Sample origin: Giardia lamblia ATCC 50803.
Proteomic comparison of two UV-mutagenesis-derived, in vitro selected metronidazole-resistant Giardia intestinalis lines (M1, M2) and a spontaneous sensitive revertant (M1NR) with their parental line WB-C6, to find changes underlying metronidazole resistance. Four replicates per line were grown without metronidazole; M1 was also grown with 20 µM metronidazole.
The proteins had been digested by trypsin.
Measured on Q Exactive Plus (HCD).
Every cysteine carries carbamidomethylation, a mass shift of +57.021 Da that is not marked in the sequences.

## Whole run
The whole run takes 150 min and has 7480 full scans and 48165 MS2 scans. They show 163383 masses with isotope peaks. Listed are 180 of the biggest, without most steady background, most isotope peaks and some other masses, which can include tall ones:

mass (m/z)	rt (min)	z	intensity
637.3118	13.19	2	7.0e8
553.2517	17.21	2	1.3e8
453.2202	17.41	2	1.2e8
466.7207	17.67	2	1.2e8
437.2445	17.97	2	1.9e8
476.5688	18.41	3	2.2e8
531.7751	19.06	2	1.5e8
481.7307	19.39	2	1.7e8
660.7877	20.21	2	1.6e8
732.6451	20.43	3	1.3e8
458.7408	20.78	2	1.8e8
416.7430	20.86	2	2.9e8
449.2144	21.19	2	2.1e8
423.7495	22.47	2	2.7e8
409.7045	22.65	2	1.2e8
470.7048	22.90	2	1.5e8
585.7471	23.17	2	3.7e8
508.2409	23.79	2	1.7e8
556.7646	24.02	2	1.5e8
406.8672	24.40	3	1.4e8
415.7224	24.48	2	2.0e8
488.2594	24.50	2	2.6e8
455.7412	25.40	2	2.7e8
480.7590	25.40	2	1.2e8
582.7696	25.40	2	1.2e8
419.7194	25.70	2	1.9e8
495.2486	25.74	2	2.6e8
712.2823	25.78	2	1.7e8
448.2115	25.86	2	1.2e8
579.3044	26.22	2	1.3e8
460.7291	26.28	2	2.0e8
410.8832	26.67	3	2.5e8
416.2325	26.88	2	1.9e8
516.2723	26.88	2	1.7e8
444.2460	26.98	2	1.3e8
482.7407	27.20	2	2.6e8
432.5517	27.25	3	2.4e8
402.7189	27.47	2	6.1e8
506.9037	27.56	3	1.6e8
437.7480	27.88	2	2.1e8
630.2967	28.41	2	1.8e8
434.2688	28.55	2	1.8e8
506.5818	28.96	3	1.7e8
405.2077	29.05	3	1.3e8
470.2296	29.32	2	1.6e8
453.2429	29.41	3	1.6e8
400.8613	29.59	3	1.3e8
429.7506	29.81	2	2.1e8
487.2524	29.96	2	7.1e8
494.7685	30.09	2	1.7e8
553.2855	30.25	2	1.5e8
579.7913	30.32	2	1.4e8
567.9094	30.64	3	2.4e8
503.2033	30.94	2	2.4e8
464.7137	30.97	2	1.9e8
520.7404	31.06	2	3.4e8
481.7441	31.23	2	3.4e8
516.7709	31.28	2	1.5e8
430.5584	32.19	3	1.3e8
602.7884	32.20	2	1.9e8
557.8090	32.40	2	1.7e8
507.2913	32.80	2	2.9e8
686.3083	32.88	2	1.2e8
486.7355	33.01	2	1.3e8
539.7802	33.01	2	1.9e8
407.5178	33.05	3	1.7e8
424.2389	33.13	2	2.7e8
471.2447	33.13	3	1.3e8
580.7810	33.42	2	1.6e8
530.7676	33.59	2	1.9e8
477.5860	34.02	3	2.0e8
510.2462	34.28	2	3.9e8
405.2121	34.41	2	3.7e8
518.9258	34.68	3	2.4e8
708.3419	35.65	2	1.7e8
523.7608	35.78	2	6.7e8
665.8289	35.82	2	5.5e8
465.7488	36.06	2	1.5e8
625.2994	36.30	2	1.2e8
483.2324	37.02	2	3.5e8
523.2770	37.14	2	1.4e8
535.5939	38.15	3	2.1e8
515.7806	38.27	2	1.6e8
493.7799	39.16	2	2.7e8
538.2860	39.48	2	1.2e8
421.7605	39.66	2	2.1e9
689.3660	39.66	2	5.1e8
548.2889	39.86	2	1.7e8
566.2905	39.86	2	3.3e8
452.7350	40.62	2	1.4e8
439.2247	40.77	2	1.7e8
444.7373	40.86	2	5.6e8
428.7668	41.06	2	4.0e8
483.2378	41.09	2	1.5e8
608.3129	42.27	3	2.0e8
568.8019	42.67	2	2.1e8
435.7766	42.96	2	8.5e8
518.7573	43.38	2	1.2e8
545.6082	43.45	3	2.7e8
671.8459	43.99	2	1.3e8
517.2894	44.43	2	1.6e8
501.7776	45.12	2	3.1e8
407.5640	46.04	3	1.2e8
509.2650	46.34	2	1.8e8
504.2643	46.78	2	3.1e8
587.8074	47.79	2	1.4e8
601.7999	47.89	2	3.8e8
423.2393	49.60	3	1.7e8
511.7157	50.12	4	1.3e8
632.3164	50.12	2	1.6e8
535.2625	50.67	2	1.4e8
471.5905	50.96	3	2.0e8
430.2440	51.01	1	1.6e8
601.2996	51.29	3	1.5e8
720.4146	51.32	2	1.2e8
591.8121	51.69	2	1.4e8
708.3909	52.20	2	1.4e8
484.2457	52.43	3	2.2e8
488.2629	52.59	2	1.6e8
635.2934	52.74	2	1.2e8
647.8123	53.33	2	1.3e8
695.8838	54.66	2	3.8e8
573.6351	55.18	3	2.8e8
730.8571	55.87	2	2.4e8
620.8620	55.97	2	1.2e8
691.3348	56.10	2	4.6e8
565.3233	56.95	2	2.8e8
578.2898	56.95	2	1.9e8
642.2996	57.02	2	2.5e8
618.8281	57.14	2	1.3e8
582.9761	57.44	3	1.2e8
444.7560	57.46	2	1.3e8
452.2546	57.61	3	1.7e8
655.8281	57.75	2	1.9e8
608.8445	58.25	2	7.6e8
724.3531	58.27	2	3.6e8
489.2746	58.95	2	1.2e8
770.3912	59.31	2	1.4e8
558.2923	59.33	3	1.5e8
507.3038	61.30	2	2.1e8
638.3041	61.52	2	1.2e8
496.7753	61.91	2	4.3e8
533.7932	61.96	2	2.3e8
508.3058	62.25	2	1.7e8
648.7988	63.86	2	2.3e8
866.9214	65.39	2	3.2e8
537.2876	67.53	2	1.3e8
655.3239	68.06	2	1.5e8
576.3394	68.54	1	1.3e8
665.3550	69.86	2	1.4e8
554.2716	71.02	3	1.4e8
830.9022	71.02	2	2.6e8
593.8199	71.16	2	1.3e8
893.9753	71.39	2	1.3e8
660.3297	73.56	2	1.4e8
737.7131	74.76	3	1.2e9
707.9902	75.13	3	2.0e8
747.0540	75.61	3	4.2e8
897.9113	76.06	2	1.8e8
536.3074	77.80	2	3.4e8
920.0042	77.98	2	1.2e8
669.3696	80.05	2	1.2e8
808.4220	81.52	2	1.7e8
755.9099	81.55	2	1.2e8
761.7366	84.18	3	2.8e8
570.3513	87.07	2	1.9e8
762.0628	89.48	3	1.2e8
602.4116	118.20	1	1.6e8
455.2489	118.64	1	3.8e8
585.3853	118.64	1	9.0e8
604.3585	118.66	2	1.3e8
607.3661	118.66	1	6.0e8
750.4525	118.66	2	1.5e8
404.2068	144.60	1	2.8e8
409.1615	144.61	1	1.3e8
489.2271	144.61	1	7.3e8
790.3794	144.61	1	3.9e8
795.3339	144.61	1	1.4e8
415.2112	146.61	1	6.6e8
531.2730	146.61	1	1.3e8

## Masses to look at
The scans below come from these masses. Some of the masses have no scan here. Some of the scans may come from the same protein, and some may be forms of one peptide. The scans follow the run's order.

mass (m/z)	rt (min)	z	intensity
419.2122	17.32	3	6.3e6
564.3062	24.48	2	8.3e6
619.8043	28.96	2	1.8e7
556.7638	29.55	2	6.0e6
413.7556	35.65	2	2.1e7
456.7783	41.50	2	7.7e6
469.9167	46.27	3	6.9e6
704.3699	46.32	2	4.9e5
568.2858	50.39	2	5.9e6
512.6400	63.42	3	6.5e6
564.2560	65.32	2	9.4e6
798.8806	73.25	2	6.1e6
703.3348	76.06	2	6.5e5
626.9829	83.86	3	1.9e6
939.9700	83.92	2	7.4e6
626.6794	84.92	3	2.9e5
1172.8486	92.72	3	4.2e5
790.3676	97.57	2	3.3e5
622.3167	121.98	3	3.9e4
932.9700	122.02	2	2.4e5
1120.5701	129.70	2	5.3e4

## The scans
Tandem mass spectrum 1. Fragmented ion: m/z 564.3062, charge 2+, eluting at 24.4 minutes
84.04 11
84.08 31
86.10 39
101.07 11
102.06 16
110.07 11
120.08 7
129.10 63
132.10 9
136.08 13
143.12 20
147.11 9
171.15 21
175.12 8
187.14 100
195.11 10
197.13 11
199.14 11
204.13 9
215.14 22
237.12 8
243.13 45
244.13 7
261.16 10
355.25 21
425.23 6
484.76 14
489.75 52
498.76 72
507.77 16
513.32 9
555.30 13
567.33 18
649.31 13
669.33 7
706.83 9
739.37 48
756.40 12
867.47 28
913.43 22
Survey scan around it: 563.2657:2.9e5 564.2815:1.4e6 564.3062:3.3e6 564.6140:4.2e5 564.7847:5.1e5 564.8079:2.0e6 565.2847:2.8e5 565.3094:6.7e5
Ranking:
1. VVRPDGDKEL [0.99]
Assignments:
84.04 11 immonium E-H2O
84.08 31 immonium K-NH3
86.10 39 immonium L/I
101.07 11 n/a
102.06 16 immonium E
110.07 11 n/a
120.08 7 n/a
129.10 63 n/a
132.10 9 y1
136.08 13 n/a
143.12 20 n/a
147.11 9 n/a
171.15 21 a2
175.12 8 n/a
187.14 100 n/a
195.11 10 n/a
197.13 11 n/a
199.14 11 b2
204.13 9 n/a
215.14 22 n/a
237.12 8 n/a
243.13 45 y2-H2O
244.13 7 DK internal
261.16 10 n/a
355.25 21 b3
425.23 6 b8-H2O(2+)
484.76 14 n/a
489.75 52 b9-H2O(2+)
498.76 72 b9(2+)
507.77 16 n/a
513.32 9 n/a
555.30 13 p-H2O(2+)
567.33 18 b5
649.31 13 n/a
669.33 7 n/a
706.83 9 n/a
739.37 48 b7
756.40 12 n/a
867.47 28 b8
913.43 22 n/a

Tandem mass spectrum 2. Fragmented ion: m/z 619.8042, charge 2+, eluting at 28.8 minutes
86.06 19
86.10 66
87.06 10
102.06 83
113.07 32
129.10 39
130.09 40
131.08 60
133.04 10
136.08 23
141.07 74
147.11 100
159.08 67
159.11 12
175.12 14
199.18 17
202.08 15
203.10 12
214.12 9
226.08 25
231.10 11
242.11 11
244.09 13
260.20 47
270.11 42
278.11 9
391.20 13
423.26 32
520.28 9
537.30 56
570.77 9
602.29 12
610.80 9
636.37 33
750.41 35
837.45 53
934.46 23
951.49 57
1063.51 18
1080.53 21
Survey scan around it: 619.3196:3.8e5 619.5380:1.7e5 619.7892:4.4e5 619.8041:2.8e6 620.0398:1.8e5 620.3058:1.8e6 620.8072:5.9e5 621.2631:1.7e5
Ranking:
1. GTENSNVNYIK [0.99]
Assignments:
86.06 19 n/a
86.10 66 immonium L/I
87.06 10 immonium N
102.06 83 immonium E
113.07 32 n/a
129.10 39 y1-H2O
130.09 40 y1-NH3
131.08 60 a2
133.04 10 n/a
136.08 23 immonium Y
141.07 74 b2-H2O
147.11 100 y1
159.08 67 b2
159.11 12 n/a
175.12 14 n/a
199.18 17 n/a
202.08 15 NS internal
203.10 12 TE-CO internal
214.12 9 NV internal
226.08 25 EN-H2O internal
231.10 11 TE internal
242.11 11 n/a
244.09 13 EN internal
260.20 47 y2
270.11 42 b3-H2O
278.11 9 NY internal
391.20 13 NYI internal
423.26 32 y3
520.28 9 y4-NH3
537.30 56 y4
570.77 9 n/a
602.29 12 n/a
610.80 9 p-H2O(2+)
636.37 33 y5
750.41 35 y6
837.45 53 y7
934.46 23 y8-NH3
951.49 57 y8
1063.51 18 y9-NH3
1080.53 21 y9

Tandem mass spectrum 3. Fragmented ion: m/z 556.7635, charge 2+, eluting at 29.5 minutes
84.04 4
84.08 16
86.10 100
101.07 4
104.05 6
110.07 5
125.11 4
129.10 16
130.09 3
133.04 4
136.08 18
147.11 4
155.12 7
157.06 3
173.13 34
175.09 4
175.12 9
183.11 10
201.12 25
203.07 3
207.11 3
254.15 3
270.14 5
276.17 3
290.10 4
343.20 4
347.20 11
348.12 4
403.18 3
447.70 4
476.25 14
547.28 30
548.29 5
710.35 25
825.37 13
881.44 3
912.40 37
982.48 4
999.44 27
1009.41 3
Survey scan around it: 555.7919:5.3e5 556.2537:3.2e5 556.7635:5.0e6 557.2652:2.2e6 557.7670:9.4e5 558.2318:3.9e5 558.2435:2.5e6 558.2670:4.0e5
Ranking:
1. LSSDYAEATR [0.99]
Assignments:
84.04 4 immonium E-H2O
84.08 16 n/a
86.10 100 immonium L/I
101.07 4 n/a
104.05 6 n/a
110.07 5 n/a
125.11 4 n/a
129.10 16 n/a
130.09 3 n/a
133.04 4 n/a
136.08 18 immonium Y
147.11 4 n/a
155.12 7 n/a
157.06 3 n/a
173.13 34 a2
175.09 4 n/a
175.12 9 y1
183.11 10 b2-H2O
201.12 25 b2
203.07 3 SD internal
207.11 3 n/a
254.15 3 n/a
270.14 5 b3-H2O
276.17 3 y2
290.10 4 SSD internal
343.20 4 n/a
347.20 11 y3
348.12 4 n/a
403.18 3 b4
447.70 4 y8-H2O(2+)
476.25 14 y4
547.28 30 y5
548.29 5 n/a
710.35 25 y6
825.37 13 y7
881.44 3 n/a
912.40 37 y8
982.48 4 n/a
999.44 27 y9
1009.41 3 n/a

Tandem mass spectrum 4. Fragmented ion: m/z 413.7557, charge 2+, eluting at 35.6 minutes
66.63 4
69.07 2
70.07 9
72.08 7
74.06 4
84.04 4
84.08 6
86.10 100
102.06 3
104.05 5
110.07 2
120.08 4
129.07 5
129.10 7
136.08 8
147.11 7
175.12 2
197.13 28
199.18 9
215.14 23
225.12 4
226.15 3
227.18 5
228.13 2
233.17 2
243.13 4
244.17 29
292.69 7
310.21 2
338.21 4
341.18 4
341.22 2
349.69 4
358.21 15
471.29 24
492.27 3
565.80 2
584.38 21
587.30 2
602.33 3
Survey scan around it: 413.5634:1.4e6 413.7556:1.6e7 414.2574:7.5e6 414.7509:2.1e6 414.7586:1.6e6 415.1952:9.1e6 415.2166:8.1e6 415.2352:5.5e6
Ranking:
1. EIILNPK [0.99]
Assignments:
66.63 4 n/a
69.07 2 n/a
70.07 9 immonium P
72.08 7 n/a
74.06 4 n/a
84.04 4 immonium E-H2O
84.08 6 immonium K-NH3
86.10 100 immonium L/I
102.06 3 a1
104.05 5 n/a
110.07 2 n/a
120.08 4 n/a
129.07 5 n/a
129.10 7 y1-H2O
136.08 8 n/a
147.11 7 y1
175.12 2 n/a
197.13 28 n/a
199.18 9 II-CO internal
215.14 23 a2
225.12 4 b2-H2O
226.15 3 y2-H2O
227.18 5 II internal
228.13 2 LN internal
233.17 2 n/a
243.13 4 b2
244.17 29 y2
292.69 7 y5(2+)
310.21 2 n/a
338.21 4 b3-H2O
341.18 4 y3-NH3
341.22 2 ILN internal
349.69 4 n/a
358.21 15 y3
471.29 24 y4
492.27 3 n/a
565.80 2 n/a
584.38 21 y5
587.30 2 n/a
602.33 3 n/a

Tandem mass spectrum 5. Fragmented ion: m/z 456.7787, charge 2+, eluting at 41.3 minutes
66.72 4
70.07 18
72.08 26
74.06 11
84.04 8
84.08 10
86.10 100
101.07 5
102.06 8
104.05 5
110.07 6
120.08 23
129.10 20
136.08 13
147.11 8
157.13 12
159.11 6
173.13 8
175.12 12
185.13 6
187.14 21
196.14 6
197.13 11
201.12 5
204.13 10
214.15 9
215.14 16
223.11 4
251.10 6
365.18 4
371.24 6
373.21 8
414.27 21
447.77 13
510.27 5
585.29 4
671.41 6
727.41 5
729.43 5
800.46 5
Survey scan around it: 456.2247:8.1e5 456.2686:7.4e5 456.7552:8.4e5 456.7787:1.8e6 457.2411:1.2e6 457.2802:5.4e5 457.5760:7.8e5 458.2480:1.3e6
Ranking:
1. QLTGVPLGK [0.99]
Assignments:
66.72 4 n/a
70.07 18 immonium P
72.08 26 immonium V
74.06 11 immonium T
84.04 8 immonium Q-NH3
84.08 10 immonium K-NH3
86.10 100 immonium L/I
101.07 5 a1
102.06 8 n/a
104.05 5 n/a
110.07 6 n/a
120.08 23 n/a
129.10 20 y1-H2O
136.08 13 n/a
147.11 8 y1
157.13 12 n/a
159.11 6 n/a
173.13 8 n/a
175.12 12 n/a
185.13 6 n/a
187.14 21 LT-CO internal
196.14 6 n/a
197.13 11 VP internal
201.12 5 n/a
204.13 10 y2
214.15 9 a2
215.14 16 LT internal
223.11 4 n/a
251.10 6 n/a
365.18 4 n/a
371.24 6 n/a
373.21 8 n/a
414.27 21 y4
447.77 13 p-H2O(2+)
510.27 5 n/a
585.29 4 n/a
671.41 6 y7
727.41 5 n/a
729.43 5 n/a
800.46 5 n/a

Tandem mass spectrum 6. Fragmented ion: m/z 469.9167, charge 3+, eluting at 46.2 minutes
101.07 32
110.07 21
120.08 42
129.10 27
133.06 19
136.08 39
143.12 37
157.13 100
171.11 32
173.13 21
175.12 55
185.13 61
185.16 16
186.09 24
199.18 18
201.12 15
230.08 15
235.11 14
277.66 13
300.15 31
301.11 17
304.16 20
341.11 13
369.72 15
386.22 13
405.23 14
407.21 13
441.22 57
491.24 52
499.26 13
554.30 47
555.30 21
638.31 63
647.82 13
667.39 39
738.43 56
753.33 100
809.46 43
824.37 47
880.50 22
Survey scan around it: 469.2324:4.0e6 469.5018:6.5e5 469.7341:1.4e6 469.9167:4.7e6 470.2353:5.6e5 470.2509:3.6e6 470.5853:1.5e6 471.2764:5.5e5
Ranking:
1. LGQDNAAALIHER [0.99]
Assignments:
101.07 32 immonium Q
110.07 21 immonium H
120.08 42 n/a
129.10 27 n/a
133.06 19 n/a
136.08 39 n/a
143.12 37 a2
157.13 100 n/a
171.11 32 b2
173.13 21 n/a
175.12 55 y1
185.13 61 n/a
185.16 16 n/a
186.09 24 n/a
199.18 18 n/a
201.12 15 n/a
230.08 15 n/a
235.11 14 n/a
277.66 13 y4(2+)
300.15 31 n/a
301.11 17 GQD internal
304.16 20 y2
341.11 13 n/a
369.72 15 y6(2+)
386.22 13 n/a
405.23 14 y7(2+)
407.21 13 n/a
441.22 57 y3
491.24 52 n/a
499.26 13 n/a
554.30 47 y4
555.30 21 n/a
638.31 63 n/a
647.82 13 y12(2+)
667.39 39 y5
738.43 56 y6
753.33 100 n/a
809.46 43 y7
824.37 47 n/a
880.50 22 y8

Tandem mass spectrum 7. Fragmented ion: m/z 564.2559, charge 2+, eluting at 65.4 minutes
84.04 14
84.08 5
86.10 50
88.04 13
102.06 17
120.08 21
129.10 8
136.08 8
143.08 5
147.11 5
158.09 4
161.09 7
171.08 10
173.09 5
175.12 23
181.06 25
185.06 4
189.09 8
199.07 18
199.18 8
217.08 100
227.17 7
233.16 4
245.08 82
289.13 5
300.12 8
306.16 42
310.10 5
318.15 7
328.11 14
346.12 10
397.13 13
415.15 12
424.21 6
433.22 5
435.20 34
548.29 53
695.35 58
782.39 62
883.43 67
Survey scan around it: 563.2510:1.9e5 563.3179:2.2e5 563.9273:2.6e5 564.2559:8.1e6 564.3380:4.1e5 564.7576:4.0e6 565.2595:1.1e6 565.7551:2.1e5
Ranking:
1. DETSFIEMR [0.99]
Assignments:
84.04 14 immonium E-H2O
84.08 5 n/a
86.10 50 immonium L/I
88.04 13 a1
102.06 17 immonium E
120.08 21 immonium F
129.10 8 n/a
136.08 8 n/a
143.08 5 n/a
147.11 5 n/a
158.09 4 y1-NH3
161.09 7 TS-CO internal
171.08 10 TS-H2O internal
173.09 5 n/a
175.12 23 y1
181.06 25 n/a
185.06 4 n/a
189.09 8 TS internal
199.07 18 n/a
199.18 8 n/a
217.08 100 a2
227.17 7 n/a
233.16 4 n/a
245.08 82 b2
289.13 5 y2-NH3
300.12 8 n/a
306.16 42 y2
310.10 5 n/a
318.15 7 n/a
328.11 14 b3-H2O
346.12 10 b3
397.13 13 n/a
415.15 12 b4-H2O
424.21 6 n/a
433.22 5 y7-H2O(2+)
435.20 34 y3
548.29 53 y4
695.35 58 y5
782.39 62 y6
883.43 67 y7

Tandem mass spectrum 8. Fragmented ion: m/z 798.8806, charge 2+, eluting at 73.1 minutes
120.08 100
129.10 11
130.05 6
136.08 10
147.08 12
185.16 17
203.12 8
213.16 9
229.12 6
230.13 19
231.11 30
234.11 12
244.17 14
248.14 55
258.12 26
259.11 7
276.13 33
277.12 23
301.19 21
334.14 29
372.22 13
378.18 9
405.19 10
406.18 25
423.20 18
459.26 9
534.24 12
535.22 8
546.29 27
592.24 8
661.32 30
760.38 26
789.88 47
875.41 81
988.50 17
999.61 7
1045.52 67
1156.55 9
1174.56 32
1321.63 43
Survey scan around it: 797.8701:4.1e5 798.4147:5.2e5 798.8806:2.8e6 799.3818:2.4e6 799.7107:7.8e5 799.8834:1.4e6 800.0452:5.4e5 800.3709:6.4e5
Ranking:
1. QFFEGIDVDSSAGPK [0.99]
Assignments:
120.08 100 immonium F
129.10 11 y1-H2O
130.05 6 n/a
136.08 10 n/a
147.08 12 n/a
185.16 17 n/a
203.12 8 n/a
213.16 9 n/a
229.12 6 ID internal
230.13 19 n/a
231.11 30 n/a
234.11 12 n/a
244.17 14 y2
248.14 55 a2
258.12 26 b2-H2O
259.11 7 b2-NH3
276.13 33 b2
277.12 23 FE internal
301.19 21 y3
334.14 29 FEG internal
372.22 13 y4
378.18 9 n/a
405.19 10 b3-H2O
406.18 25 b3-NH3
423.20 18 b3
459.26 9 y5
534.24 12 b4-H2O
535.22 8 b4-NH3
546.29 27 y6
592.24 8 b5-NH3
661.32 30 y7
760.38 26 y8
789.88 47 p-H2O(2+)
875.41 81 y9
988.50 17 y10
999.61 7 n/a
1045.52 67 y11
1156.55 9 y12-H2O
1174.56 32 y12
1321.63 43 y13

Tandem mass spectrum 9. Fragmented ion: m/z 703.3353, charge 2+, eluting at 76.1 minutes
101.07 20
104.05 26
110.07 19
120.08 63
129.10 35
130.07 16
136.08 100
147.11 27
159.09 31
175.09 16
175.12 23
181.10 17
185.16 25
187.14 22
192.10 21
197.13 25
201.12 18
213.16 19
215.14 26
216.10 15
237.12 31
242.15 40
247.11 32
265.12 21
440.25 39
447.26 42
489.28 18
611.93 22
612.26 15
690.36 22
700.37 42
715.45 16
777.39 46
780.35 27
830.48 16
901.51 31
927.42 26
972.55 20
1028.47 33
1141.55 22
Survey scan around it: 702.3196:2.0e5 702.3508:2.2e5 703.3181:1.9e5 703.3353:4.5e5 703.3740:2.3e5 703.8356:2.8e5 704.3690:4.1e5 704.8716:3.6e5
Ranking:
1. YTLTFSDTGSWK [0.90]
Assignments:
101.07 20 n/a
104.05 26 n/a
110.07 19 n/a
120.08 63 immonium F
129.10 35 y1-H2O
130.07 16 n/a
136.08 100 immonium Y
147.11 27 y1
159.09 31 immonium W
175.09 16 n/a
175.12 23 n/a
181.10 17 n/a
185.16 25 n/a
187.14 22 n/a
192.10 21 n/a
197.13 25 n/a
201.12 18 n/a
213.16 19 n/a
215.14 26 n/a
216.10 15 n/a
237.12 31 a2
242.15 40 n/a
247.11 32 b2-H2O
265.12 21 b2
440.25 39 n/a
447.26 42 n/a
489.28 18 n/a
611.93 22 n/a
612.26 15 n/a
690.36 22 n/a
700.37 42 n/a
715.45 16 n/a
777.39 46 n/a
780.35 27 y7
830.48 16 n/a
901.51 31 n/a
927.42 26 y8
972.55 20 n/a
1028.47 33 y9
1141.55 22 y10

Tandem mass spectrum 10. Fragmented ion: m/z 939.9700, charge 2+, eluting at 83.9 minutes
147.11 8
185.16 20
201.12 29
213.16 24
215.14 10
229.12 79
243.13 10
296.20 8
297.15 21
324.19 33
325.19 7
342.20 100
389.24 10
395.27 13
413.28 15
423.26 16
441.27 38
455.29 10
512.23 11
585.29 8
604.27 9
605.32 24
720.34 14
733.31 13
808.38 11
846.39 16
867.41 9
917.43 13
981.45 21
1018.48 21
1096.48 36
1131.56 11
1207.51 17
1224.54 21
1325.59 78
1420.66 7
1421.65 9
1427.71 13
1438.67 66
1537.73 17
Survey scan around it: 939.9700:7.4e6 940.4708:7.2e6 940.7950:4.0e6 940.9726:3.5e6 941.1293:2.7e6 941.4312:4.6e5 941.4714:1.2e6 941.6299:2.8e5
Ranking:
1. EVLVLTQDNFDSELEK [0.99]
Assignments:
147.11 8 y1
185.16 20 VL-CO internal
201.12 29 a2
213.16 24 VL internal
215.14 10 LT internal
229.12 79 b2
243.13 10 EL internal
296.20 8 n/a
297.15 21 n/a
324.19 33 b3-H2O
325.19 7 n/a
342.20 100 b3
389.24 10 y3
395.27 13 n/a
413.28 15 a4
423.26 16 b4-H2O
441.27 38 b4
455.29 10 n/a
512.23 11 n/a
585.29 8 n/a
604.27 9 n/a
605.32 24 y5
720.34 14 y6
733.31 13 n/a
808.38 11 n/a
846.39 16 n/a
867.41 9 y7
917.43 13 n/a
981.45 21 y8
1018.48 21 n/a
1096.48 36 y9
1131.56 11 n/a
1207.51 17 y10-NH3
1224.54 21 y10
1325.59 78 y11
1420.66 7 y12-H2O
1421.65 9 y12-NH3
1427.71 13 n/a
1438.67 66 y12
1537.73 17 y13

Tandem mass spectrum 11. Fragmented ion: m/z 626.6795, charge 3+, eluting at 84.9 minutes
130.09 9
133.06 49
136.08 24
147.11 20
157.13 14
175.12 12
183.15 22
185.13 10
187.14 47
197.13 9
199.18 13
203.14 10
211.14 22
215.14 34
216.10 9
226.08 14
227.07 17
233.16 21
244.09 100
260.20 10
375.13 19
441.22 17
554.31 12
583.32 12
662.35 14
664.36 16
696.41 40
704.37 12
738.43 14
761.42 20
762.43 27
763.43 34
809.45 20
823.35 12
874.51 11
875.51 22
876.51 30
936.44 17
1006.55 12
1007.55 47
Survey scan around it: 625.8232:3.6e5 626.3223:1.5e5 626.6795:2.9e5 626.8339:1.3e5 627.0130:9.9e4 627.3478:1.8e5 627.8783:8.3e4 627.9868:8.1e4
Relative to scan 6, this peptide measures about 470.29 Da heavier. The peaks in common include that scan's y1, y3, y4, y6 and y7.
Ranking:
1. FLPLLGQDNAAALIHER [0.90]
Assignments:
130.09 9 n/a
133.06 49 n/a
136.08 24 n/a
147.11 20 n/a
157.13 14 n/a
175.12 12 y1
183.15 22 n/a
185.13 10 n/a
187.14 47 n/a
197.13 9 n/a
199.18 13 n/a
203.14 10 n/a
211.14 22 n/a
215.14 34 n/a
216.10 9 n/a
226.08 14 n/a
227.07 17 n/a
233.16 21 a2
244.09 100 n/a
260.20 10 n/a
375.13 19 n/a
441.22 17 y3
554.31 12 y4
583.32 12 n/a
662.35 14 n/a
664.36 16 n/a
696.41 40 n/a
704.37 12 y13(2+)
738.43 14 y6
761.42 20 n/a
762.43 27 n/a
763.43 34 n/a
809.45 20 y7
823.35 12 n/a
874.51 11 n/a
875.51 22 n/a
876.51 30 n/a
936.44 17 n/a
1006.55 12 n/a
1007.55 47 n/a

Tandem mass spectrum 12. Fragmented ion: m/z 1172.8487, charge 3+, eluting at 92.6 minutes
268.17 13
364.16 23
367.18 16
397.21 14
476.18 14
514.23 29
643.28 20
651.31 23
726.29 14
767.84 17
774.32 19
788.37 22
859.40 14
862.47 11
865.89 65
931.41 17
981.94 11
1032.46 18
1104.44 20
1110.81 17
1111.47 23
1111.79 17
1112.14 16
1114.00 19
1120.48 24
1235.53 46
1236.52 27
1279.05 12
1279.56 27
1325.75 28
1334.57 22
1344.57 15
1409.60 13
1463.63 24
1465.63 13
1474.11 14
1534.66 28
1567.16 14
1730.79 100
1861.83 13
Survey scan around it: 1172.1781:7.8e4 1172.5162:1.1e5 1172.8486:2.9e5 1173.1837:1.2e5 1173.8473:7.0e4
Ranking:
1. LAPTWEEMSNEYTTMPVAEVDCTAHSSICGK at M+2 [0.98]
Assignments:
268.17 13 PVA internal
364.16 23 y3
367.18 16 n/a
397.21 14 PVAE internal
476.18 14 VDCT internal
514.23 29 PTWE internal
643.28 20 PTWEE internal
651.31 23 y6
726.29 14 n/a
767.84 17 y14(2+)
774.32 19 PTWEEM internal
788.37 22 y7
859.40 14 y8
862.47 11 n/a
865.89 65 y16(2+)
931.41 17 y17(2+)
981.94 11 y18(2+)
1032.46 18 y19(2+)
1104.44 20 n/a
1110.81 17 y29(3+)
1111.47 23 n/a
1111.79 17 n/a
1112.14 16 n/a
1114.00 19 y20(2+)
1120.48 24 y10
1235.53 46 y11
1236.52 27 n/a
1279.05 12 y23(2+)
1279.56 27 y23(2+) isotope
1325.75 28 n/a
1334.57 22 y12
1344.57 15 y24(2+)
1409.60 13 n/a
1463.63 24 y13
1465.63 13 n/a
1474.11 14 n/a
1534.66 28 y14
1567.16 14 b28-H2O(2+)
1730.79 100 y16
1861.83 13 y17

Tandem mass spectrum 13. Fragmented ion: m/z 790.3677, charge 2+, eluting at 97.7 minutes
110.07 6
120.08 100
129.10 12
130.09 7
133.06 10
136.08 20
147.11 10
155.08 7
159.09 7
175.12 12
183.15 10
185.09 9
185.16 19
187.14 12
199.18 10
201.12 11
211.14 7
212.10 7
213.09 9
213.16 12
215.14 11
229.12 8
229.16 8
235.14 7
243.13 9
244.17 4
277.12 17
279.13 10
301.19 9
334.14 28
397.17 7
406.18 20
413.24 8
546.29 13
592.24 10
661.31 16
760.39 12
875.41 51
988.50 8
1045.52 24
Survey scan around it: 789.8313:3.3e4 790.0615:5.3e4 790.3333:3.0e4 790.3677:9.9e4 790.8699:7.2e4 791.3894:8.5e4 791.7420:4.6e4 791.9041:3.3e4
Against scan 8, this peptide measures about 17.03 Da lighter. The peaks in common include scan 8's y2, y3, y6, y7, y8, y9, y10 and y11. Shifted by that mass: scan 8's b3 to 406.18.
Ranking:
1. (-17.03)-QFFEGIDVDSSAGPK [0.99]
Assignments:
110.07 6 n/a
120.08 100 immonium F
129.10 12 y1-H2O
130.09 7 y1-NH3
133.06 10 n/a
136.08 20 n/a
147.11 10 y1
155.08 7 GP internal
159.09 7 n/a
175.12 12 n/a
183.15 10 n/a
185.09 9 n/a
185.16 19 n/a
187.14 12 n/a
199.18 10 n/a
201.12 11 ID-CO internal
211.14 7 n/a
212.10 7 n/a
213.09 9 n/a
213.16 12 n/a
215.14 11 n/a
229.12 8 ID internal
229.16 8 n/a
235.14 7 n/a
243.13 9 n/a
244.17 4 y2
277.12 17 FE internal
279.13 10 n/a
301.19 9 y3
334.14 28 FEG internal
397.17 7 n/a
406.18 20 b3
413.24 8 n/a
546.29 13 y6
592.24 10 b5
661.31 16 y7
760.39 12 y8
875.41 51 y9
988.50 8 y10
1045.52 24 y11

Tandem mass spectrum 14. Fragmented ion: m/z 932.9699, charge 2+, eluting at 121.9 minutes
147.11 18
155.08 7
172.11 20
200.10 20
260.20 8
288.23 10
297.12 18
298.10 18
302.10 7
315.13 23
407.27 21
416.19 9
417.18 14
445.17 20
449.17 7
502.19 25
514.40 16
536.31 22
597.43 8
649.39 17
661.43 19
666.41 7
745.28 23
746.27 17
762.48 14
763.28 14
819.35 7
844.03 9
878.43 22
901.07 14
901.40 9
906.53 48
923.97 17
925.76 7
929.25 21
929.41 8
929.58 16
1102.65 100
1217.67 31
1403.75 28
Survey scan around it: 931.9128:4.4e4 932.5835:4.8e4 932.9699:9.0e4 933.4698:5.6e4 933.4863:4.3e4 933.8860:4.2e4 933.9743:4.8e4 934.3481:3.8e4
Ranking:
1. QADFGEDPVGSIIEFLK [0.99]
Assignments:
147.11 18 y1
155.08 7 n/a
172.11 20 a2
200.10 20 b2
260.20 8 y2
288.23 10 n/a
297.12 18 b3-H2O
298.10 18 b3-NH3
302.10 7 GED internal
315.13 23 b3
407.27 21 y3
416.19 9 n/a
417.18 14 n/a
445.17 20 b4-NH3
449.17 7 DFGE internal
502.19 25 b5-NH3
514.40 16 n/a
536.31 22 y4
597.43 8 n/a
649.39 17 y5
661.43 19 n/a
666.41 7 n/a
745.28 23 b7-H2O
746.27 17 b7-NH3
762.48 14 y6
763.28 14 b7
819.35 7 n/a
844.03 9 n/a
878.43 22 n/a
901.07 14 n/a
901.40 9 n/a
906.53 48 y8
923.97 17 p-H2O(2+)
925.76 7 n/a
929.25 21 n/a
929.41 8 n/a
929.58 16 n/a
1102.65 100 y10
1217.67 31 y11
1403.75 28 y13

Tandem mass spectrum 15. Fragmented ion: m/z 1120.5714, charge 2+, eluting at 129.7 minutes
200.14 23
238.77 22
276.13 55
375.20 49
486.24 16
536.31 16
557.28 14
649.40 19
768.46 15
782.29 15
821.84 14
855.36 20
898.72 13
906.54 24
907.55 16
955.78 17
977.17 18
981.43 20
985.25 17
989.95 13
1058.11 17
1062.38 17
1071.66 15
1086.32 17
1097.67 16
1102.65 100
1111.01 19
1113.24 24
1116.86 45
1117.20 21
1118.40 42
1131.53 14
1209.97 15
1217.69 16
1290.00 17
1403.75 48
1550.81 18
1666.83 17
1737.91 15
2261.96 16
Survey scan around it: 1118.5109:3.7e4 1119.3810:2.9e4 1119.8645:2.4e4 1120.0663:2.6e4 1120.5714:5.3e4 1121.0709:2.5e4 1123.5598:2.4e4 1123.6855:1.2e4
Ranking:
1. QVFQADFGEDPVGSIIEFLK at M+1 [0.90]
Assignments:
200.14 23 a2
238.77 22 n/a
276.13 55 n/a
375.20 49 b3
486.24 16 b4-NH3
536.31 16 y4
557.28 14 b5-NH3
649.40 19 y5
768.46 15 n/a
782.29 15 n/a
821.84 14 n/a
855.36 20 n/a
898.72 13 n/a
906.54 24 y8
907.55 16 n/a
955.78 17 n/a
977.17 18 n/a
981.43 20 n/a
985.25 17 n/a
989.95 13 n/a
1058.11 17 n/a
1062.38 17 n/a
1071.66 15 n/a
1086.32 17 n/a
1097.67 16 n/a
1102.65 100 y10
1111.01 19 n/a
1113.24 24 n/a
1116.86 45 n/a
1117.20 21 n/a
1118.40 42 n/a
1131.53 14 n/a
1209.97 15 n/a
1217.69 16 y11
1290.00 17 n/a
1403.75 48 y13
1550.81 18 y14
1666.83 17 n/a
1737.91 15 n/a
2261.96 16 n/a

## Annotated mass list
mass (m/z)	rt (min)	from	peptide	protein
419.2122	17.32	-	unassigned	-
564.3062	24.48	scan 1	VVRPDGDKEL	Protein disulfide isomerase PDI4 (A8B3I4)
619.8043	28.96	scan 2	GTENSNVNYIK	Protein disulfide isomerase PDI4 (A8B3I4)
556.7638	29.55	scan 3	LSSDYAEATR	Uncharacterized protein (A8BD37)
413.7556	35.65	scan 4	EIILNPK	Protein disulfide isomerase PDI4 (A8B3I4)
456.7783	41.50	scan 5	QLTGVPLGK	Protein disulfide isomerase PDI4 (A8B3I4)
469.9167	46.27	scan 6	LGQDNAAALIHER	Protein disulfide isomerase PDI4 (A8B3I4)
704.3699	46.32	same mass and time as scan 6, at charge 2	LGQDNAAALIHER	Protein disulfide isomerase PDI4 (A8B3I4)
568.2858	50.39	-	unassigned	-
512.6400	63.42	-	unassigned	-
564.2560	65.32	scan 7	DETSFIEMR	Protein disulfide isomerase PDI4 (A8B3I4)
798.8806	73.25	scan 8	QFFEGIDVDSSAGPK	Protein disulfide isomerase PDI4 (A8B3I4)
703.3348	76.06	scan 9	YTLTFSDTGSWK	Protein disulfide isomerase PDI4 (A8B3I4)
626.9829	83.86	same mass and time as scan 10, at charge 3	EVLVLTQDNFDSELEK	Protein disulfide isomerase PDI4 (A8B3I4)
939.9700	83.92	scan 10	EVLVLTQDNFDSELEK	Protein disulfide isomerase PDI4 (A8B3I4)
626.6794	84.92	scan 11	FLPLLGQDNAAALIHER	Protein disulfide isomerase PDI4 (A8B3I4)
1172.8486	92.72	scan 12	LAPTWEEMSNEYTTMPVAEVDCTAHSSICGK at M+2	Protein disulfide isomerase PDI4 (A8B3I4)
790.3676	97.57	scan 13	(-17.03)-QFFEGIDVDSSAGPK	Protein disulfide isomerase PDI4 (A8B3I4)
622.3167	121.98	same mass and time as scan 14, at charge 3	QADFGEDPVGSIIEFLK	Protein disulfide isomerase PDI4 (A8B3I4)
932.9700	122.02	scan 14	QADFGEDPVGSIIEFLK	Protein disulfide isomerase PDI4 (A8B3I4)
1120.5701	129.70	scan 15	QVFQADFGEDPVGSIIEFLK at M+1	Protein disulfide isomerase PDI4 (A8B3I4)

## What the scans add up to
- Scans 1, 2, 4, 5, 6, 7, 8, 9, 10, 11, 12, 13, 14 and 15: 13 peptides of Protein disulfide isomerase PDI4 (GL50803_00103713, A8B3I4). These scans cover residues 16-31, 50-80, 191-201, 211-227, 254-296, 308-327, 333-341 and 345-354 of its 354 residues.